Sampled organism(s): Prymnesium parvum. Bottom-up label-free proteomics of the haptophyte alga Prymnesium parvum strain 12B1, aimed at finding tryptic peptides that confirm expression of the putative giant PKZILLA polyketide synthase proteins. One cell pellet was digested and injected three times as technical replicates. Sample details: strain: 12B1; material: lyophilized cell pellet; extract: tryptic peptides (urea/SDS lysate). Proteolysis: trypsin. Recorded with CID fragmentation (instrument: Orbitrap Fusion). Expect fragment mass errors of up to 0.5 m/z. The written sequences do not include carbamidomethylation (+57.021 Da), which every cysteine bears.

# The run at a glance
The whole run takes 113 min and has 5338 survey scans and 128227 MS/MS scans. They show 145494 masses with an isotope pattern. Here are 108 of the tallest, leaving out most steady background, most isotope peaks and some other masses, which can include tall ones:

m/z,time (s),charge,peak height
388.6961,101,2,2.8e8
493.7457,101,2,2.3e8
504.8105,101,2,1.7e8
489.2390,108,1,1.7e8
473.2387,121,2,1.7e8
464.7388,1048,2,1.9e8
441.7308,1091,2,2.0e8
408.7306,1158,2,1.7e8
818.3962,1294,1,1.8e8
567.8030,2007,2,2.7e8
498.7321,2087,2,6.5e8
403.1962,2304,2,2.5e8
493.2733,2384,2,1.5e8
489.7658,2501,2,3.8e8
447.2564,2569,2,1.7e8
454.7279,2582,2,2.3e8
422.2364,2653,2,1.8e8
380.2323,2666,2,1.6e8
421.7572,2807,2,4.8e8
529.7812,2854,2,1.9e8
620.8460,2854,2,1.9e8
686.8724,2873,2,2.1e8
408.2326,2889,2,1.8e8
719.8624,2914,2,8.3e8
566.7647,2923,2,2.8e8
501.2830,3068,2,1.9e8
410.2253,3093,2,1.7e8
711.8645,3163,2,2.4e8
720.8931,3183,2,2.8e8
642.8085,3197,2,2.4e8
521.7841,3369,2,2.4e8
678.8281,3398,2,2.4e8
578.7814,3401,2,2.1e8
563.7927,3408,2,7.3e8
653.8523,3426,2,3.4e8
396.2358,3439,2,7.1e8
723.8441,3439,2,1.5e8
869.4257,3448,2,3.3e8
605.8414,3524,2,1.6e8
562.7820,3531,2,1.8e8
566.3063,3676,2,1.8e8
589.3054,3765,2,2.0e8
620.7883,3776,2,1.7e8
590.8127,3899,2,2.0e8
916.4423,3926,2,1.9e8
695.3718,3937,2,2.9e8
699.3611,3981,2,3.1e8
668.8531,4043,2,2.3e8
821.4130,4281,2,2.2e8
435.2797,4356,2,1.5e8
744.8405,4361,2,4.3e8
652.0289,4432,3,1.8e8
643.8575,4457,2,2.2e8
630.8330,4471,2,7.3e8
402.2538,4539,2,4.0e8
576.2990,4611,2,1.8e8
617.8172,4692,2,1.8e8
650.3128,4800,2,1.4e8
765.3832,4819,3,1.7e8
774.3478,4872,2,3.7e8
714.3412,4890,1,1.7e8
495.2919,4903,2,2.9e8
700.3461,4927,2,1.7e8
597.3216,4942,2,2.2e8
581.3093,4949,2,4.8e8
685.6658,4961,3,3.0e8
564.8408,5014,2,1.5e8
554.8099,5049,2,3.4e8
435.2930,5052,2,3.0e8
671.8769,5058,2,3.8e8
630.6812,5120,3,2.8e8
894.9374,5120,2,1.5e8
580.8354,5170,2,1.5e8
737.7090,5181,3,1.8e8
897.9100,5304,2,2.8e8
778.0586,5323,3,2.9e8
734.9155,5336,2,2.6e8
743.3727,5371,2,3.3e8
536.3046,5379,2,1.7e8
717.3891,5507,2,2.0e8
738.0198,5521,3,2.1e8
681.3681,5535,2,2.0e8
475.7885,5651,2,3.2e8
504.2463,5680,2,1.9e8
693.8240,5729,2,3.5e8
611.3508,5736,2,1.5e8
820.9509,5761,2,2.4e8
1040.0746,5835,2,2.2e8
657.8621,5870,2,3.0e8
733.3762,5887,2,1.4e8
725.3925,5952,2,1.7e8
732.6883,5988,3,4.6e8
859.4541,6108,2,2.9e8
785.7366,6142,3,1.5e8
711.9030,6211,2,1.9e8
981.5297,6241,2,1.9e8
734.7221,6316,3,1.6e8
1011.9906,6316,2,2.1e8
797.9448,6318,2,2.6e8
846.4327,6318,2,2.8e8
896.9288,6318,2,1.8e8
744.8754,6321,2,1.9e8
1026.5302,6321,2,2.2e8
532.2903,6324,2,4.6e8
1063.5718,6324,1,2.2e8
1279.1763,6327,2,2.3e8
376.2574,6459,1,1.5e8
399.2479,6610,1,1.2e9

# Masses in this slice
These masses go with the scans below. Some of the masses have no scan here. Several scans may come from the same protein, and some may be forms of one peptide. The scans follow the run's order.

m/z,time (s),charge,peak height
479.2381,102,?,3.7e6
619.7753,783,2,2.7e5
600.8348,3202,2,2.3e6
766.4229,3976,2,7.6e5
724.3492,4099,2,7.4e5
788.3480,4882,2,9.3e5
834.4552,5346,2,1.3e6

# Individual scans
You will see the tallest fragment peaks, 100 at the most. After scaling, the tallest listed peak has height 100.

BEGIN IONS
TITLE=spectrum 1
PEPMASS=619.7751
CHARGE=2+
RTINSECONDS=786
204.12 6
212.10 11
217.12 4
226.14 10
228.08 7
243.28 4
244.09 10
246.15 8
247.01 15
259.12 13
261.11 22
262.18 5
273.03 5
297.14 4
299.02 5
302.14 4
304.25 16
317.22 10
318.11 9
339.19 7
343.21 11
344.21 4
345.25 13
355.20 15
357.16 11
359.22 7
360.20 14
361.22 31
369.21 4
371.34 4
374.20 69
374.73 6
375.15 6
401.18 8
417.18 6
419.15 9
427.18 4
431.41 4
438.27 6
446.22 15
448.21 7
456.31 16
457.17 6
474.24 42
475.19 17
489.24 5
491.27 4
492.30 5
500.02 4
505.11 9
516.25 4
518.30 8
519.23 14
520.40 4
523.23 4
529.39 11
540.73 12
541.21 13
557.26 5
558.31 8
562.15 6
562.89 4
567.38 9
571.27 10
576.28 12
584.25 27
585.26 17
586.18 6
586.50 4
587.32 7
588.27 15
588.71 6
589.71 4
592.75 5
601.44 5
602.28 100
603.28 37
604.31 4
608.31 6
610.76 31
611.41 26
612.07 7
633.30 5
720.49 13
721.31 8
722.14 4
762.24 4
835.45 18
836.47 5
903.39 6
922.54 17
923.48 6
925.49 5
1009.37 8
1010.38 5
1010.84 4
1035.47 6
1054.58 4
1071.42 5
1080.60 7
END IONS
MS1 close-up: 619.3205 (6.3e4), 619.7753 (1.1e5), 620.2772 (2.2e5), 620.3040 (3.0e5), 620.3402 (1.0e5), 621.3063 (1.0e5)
Assigned peaks:
y2 +GK 204.12
y4 +LN 431.41
y5 +S 518.30
y6 +D 633.30
y7 +S 720.49
y8 +D 835.45
y9 +S 922.54
y10 +S 1009.37
y11 +A 1080.60
y11(2+) 540.73
y12(2+) +S 584.25
b4 317.22
b6 +SD 519.23
b11 1035.47
b3-18 212.10
b7-18 588.27
b10-18 903.39
prec-18(2+) 610.76
b6+i 520.40
y8+i 836.47
y9+i 923.48
y10+i 1010.38
Peptide: ASASSDSDSLNGK 0.99

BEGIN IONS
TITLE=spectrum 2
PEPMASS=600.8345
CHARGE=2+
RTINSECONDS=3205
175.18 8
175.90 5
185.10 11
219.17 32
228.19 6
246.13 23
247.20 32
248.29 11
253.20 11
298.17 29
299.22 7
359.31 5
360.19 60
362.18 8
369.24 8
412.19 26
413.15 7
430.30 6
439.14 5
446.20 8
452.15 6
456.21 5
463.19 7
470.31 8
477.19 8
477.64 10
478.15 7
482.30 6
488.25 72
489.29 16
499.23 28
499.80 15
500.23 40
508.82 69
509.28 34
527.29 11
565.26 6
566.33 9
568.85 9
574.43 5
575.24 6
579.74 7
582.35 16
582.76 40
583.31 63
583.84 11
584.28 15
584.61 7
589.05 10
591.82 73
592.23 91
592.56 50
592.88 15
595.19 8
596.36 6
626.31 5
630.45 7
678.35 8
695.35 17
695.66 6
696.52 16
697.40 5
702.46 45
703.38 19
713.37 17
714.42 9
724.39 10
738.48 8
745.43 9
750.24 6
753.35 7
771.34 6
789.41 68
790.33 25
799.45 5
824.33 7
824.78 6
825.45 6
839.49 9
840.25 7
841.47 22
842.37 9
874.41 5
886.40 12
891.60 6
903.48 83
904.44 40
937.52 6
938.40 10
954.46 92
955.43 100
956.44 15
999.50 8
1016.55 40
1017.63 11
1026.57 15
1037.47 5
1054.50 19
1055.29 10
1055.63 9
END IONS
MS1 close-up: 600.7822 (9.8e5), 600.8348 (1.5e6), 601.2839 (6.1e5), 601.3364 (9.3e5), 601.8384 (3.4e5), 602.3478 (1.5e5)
Assigned peaks:
y1 +R 175.18
y2 +A 246.13
y3 +N 360.19
y4 +Q 488.25
y6 +TL 702.46
y7 +S 789.41
y8 +N 903.48
y9 +L 1016.55
y9(2+) 508.82
y10(2+) +I 565.26
b2 +AI 185.10
b3 +L 298.17
b4 +N 412.19
b5 +S 499.23
b7 +TL 713.37
b8 +Q 841.47
b9 +N 955.43
b10 +A 1026.57
y2-18 228.19
y4-18 470.31
y7-18 771.34
y8-17 886.40
y9-17 999.50
b5-17 482.30
b6-18 582.35
b7-18 695.35
b9-18 937.52
b9-17 938.40
prec-18(2+) 591.82
b4+i 413.15
y4+i 489.29
y6+i 703.38
b7+i 714.42
y7+i 790.33
b8+i 842.37
y8+i 904.44
b9+i 956.44
y9+i 1017.63
Peptide: AILNSTLQNAR 0.99

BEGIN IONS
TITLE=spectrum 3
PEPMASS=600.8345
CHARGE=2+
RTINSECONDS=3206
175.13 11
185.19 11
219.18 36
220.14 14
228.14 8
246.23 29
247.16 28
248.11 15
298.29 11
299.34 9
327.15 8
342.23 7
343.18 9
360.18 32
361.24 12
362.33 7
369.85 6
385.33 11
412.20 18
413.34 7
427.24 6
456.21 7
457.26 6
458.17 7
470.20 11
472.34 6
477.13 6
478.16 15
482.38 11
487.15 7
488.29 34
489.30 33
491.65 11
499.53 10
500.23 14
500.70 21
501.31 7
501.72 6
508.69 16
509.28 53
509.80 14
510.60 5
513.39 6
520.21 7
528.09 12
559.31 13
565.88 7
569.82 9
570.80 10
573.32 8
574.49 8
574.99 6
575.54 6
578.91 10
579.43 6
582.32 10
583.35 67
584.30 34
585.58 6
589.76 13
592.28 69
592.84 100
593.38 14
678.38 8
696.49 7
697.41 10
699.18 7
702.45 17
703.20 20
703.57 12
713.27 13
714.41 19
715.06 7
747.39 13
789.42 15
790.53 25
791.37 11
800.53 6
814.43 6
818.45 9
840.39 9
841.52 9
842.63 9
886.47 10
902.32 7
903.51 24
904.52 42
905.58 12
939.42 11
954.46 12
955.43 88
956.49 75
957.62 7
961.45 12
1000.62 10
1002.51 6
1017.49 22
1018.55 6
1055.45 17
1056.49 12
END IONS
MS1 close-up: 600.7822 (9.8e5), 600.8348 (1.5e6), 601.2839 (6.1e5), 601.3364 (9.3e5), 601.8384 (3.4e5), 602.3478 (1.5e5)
Same precursor as scan 2 and at about the same time. Recurring here: that scan's b9, y1, y2, y3, y4, y6, y7 and y8.
Assigned peaks:
y1 +R 175.13
y2 +A 246.23
y3 +N 360.18
y4 +Q 488.29
y6 +TL 702.45
y7 +S 789.42
y8 +N 903.51
b2 +AI 185.19
b3 +L 298.29
b4 +N 412.20
b9 955.43
y2-18 228.14
y3-18 342.23
y8-17 886.47
b6-18 582.32
b7-17 696.49
prec-18(2+) 592.28
Peptide: AILNSTLQNAR 0.99

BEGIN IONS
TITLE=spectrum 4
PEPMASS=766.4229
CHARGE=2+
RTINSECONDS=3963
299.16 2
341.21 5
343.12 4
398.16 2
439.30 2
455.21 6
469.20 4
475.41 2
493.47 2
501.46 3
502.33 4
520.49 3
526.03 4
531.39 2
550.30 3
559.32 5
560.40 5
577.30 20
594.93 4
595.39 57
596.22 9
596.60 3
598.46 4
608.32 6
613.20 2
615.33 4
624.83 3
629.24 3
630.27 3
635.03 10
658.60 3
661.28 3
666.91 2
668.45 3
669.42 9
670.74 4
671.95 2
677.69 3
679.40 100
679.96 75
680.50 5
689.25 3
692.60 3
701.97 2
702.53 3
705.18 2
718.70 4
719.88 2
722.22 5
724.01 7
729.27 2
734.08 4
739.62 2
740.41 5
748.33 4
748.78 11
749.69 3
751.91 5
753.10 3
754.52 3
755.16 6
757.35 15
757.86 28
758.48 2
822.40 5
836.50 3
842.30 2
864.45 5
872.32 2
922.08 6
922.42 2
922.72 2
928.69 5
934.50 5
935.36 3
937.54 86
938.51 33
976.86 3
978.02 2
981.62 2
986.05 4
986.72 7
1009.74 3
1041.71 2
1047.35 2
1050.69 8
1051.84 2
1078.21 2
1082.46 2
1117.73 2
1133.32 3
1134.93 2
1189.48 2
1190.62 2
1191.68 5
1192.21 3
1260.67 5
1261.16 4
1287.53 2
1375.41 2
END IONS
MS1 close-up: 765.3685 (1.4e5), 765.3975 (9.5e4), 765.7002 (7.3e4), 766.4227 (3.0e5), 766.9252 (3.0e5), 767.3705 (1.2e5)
Assigned peaks:
y7 668.45
y10 +PTA 937.54
y11 +L 1050.69
y14(2+) +PPL 679.40
b6 595.39
b9 +PTA 864.45
b13 1191.68
b6-18 577.30
prec-18(2+) 757.35
b6+i 596.22
y10+i 938.51
y11+i 1051.84
Peptide: SSPPLLPTAAQAGPPK 0.99

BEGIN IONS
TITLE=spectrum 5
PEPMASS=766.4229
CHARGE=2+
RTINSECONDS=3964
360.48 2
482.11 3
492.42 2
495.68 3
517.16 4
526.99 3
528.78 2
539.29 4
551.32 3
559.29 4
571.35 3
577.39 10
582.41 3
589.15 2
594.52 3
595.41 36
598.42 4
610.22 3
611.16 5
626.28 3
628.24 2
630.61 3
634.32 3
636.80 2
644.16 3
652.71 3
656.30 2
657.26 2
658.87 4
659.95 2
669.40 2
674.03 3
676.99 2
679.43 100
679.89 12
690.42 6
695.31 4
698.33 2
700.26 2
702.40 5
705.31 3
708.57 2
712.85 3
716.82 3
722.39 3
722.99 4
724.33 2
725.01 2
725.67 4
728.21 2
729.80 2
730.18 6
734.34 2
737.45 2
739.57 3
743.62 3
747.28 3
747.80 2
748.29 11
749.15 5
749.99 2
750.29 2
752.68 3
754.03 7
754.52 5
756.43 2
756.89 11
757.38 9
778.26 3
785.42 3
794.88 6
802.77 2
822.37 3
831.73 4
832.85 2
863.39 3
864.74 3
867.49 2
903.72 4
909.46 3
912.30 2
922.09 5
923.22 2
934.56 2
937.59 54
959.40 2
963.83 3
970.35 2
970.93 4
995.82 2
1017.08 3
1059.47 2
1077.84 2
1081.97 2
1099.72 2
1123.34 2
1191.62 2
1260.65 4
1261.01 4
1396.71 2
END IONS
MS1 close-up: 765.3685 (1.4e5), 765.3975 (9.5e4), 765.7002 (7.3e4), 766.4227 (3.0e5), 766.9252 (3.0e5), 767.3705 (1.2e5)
The same precursor as scan 4 and at about the same time. Shared peaks include scan 4's b6, b13, y10 and y14(2+).
Assigned peaks:
y10 937.59
y14(2+) 679.43
b6 595.41
b13 1191.62
b6-18 577.39
prec-18(2+) 757.38
Peptide: SSPPLLPTAAQAGPPK 0.95

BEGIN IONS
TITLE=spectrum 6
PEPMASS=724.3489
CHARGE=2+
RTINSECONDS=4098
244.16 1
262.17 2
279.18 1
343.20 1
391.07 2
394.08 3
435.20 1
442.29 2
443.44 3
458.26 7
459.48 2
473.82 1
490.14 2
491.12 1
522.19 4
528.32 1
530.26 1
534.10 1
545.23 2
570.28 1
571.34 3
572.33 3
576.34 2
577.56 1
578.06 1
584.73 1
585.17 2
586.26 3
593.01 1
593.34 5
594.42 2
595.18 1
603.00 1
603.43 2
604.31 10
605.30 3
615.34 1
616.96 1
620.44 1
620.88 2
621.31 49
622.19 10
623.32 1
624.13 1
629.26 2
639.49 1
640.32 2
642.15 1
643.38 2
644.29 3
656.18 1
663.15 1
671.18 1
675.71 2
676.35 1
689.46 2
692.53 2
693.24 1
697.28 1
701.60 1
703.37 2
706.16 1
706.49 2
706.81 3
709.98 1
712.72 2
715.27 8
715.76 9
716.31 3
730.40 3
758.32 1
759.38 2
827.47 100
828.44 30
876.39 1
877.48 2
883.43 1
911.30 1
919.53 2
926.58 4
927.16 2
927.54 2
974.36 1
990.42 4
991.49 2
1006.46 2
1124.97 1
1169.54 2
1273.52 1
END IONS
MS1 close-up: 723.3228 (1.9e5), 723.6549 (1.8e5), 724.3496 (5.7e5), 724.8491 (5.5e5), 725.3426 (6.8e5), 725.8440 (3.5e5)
Assigned peaks:
y2 +SR 262.17
y4 +PV 458.26
y5 +N 572.33
y7 +TG 730.40
y8 +P 827.47
y9 +V 926.58
b3 +MFD 394.08
b4 +Q 522.19
b5 +V 621.31
b9 990.42
y11-18(2+) 576.34
b5-17 604.31
a5 593.34
prec-18(2+) 715.27
b5-17+i 605.30
b5+i 622.19
y8+i 828.44
b9+i 991.49
Peptide: MFDQVPTGNPVSR 0.99

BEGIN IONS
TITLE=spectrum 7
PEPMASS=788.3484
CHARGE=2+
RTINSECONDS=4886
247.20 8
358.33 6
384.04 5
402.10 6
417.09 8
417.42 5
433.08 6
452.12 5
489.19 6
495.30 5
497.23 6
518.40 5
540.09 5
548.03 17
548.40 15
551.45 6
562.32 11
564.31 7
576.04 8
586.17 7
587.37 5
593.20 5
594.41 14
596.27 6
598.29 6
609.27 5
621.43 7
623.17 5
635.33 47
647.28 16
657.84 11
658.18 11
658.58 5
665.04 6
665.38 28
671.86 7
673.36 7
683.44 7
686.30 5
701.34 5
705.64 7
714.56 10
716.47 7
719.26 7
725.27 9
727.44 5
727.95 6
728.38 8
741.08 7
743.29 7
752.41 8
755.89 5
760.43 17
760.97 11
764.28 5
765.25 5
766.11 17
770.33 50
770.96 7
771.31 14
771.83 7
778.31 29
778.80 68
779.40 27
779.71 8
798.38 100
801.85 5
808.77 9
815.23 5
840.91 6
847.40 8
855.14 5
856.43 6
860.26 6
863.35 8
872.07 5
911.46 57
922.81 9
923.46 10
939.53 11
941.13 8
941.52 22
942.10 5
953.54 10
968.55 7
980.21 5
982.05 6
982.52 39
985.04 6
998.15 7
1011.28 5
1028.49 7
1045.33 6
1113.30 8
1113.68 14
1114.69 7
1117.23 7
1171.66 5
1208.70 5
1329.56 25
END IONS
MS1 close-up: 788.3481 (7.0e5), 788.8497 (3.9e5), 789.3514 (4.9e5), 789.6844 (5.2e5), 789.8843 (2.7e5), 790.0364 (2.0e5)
Assigned peaks:
y4 548.40
y5 +S 635.33
y6 +Y 798.38
y7 +I 911.46
y8 +A 982.52
y9 +M 1113.68
y11 +TD 1329.56
b2 +FV 247.20
b5 +TDM 594.41
b6 +A 665.38
b7 +I 778.31
b8 +Y 941.52
b9 +S 1028.49
b6-18 647.28
b7-18 760.43
b8-18 923.46
y9+i 1114.69
Peptide: FVTDMAIYSDEER 0.99

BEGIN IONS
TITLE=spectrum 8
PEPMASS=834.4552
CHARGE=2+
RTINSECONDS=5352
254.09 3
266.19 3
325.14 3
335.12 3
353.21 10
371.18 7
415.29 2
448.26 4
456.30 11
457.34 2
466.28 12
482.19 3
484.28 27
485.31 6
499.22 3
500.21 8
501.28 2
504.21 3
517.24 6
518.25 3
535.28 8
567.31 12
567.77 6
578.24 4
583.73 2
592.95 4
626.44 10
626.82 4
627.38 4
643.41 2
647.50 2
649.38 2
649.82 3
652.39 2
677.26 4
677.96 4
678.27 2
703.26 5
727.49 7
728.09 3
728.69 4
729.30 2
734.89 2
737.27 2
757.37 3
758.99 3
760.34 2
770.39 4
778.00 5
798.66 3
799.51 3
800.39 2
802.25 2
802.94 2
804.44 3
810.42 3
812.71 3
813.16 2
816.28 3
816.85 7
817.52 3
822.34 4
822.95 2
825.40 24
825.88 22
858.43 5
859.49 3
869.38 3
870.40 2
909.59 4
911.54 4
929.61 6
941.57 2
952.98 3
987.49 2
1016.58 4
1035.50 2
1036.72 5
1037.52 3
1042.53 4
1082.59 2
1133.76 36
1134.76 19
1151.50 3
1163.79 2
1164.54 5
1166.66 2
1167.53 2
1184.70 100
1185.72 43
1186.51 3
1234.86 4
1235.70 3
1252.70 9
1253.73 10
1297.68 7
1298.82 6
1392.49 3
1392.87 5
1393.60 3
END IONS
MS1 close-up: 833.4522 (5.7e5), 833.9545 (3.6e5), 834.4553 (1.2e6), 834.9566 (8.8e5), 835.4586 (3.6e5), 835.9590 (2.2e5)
Assigned peaks:
y6 626.44
y7 +M 757.37
y8 +T 858.43
y9 +A 929.61
y10 +S 1016.58
y12 +PA 1184.70
y13 +I 1297.68
b4 371.18
b5 +I 484.28
b7 +PA 652.39
b9 +SA 810.42
b11 +TM 1042.53
y11-18(2+) 535.28
y12-18 1166.66
b3-18 254.09
b4-18 353.21
b5-18 466.28
a5 456.30
a14 1253.73
prec-18(2+) 825.40
b5+i 485.31
y12+i 1185.72
y13+i 1298.82
Peptide: SPSVIPASATMPAAVLR 0.90

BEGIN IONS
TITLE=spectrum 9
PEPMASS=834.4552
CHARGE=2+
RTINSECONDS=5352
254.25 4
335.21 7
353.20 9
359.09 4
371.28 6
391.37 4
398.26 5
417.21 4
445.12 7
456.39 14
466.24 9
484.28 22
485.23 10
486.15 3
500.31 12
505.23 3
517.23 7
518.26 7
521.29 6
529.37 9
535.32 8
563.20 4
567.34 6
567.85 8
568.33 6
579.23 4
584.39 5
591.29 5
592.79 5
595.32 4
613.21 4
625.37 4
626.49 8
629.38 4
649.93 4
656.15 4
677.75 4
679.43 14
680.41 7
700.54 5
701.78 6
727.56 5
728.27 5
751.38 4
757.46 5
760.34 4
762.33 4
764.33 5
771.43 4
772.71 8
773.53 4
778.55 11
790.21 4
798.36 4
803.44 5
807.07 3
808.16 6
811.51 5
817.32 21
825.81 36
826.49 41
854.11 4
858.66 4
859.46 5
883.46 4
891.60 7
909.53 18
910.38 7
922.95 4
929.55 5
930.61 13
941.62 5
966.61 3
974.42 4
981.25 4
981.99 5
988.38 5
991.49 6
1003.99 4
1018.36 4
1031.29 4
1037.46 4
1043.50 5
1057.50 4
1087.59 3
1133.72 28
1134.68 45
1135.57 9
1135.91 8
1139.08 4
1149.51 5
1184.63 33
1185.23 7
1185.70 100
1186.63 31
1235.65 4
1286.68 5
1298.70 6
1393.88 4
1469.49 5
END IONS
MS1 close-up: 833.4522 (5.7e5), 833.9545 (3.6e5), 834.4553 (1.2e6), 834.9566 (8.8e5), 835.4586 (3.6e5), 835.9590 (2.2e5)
Same precursor as scan 8 and at about the same time. Recurring here: that scan's b4, b5, y6, y7, y9 and y12.
Assigned peaks:
y5 529.37
y6 +P 626.49
y7 +M 757.46
y9 +AT 929.55
y11 +AS 1087.59
y12 +P 1184.63
b4 371.28
b5 +I 484.28
y11-18(2+) 535.32
b3-18 254.25
b4-18 353.20
b5-18 466.24
a5 or y9-18(2+) 456.39
prec-18(2+) 825.81
Peptide: SPSVIPASATMPAAVLR 0.95

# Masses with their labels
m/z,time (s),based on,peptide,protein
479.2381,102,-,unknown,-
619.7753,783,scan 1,ASASSDSDSLNGK,CCR4-NOT transcription complex subunit 1 (A0AB34KCL7)
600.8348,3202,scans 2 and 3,AILNSTLQNAR,CCR4-NOT transcription complex subunit 1 (A0AB34KCL7)
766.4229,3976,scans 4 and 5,SSPPLLPTAAQAGPPK,CCR4-NOT transcription complex subunit 1 (A0AB34KCL7)
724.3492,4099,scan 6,MFDQVPTGNPVSR,CCR4-NOT transcription complex subunit 1 (A0AB34KCL7)
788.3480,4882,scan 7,FVTDMAIYSDEER,CCR4-NOT transcription complex subunit 1 (A0AB34KCL7)
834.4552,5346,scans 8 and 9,SPSVIPASATMPAAVLR,CCR4-NOT transcription complex subunit 1 (A0AB34KCL7)

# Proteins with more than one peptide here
- Scans 1, 2, 3, 4, 5, 6, 7, 8 and 9: 6 peptides of CCR4-NOT transcription complex subunit 1 (AB1Y20_001101, A0AB34KCL7). These scans cover residues 1048-1080, 1210-1220, 1935-1947, 1970-1982 and 2162-2174 of its 2635 residues.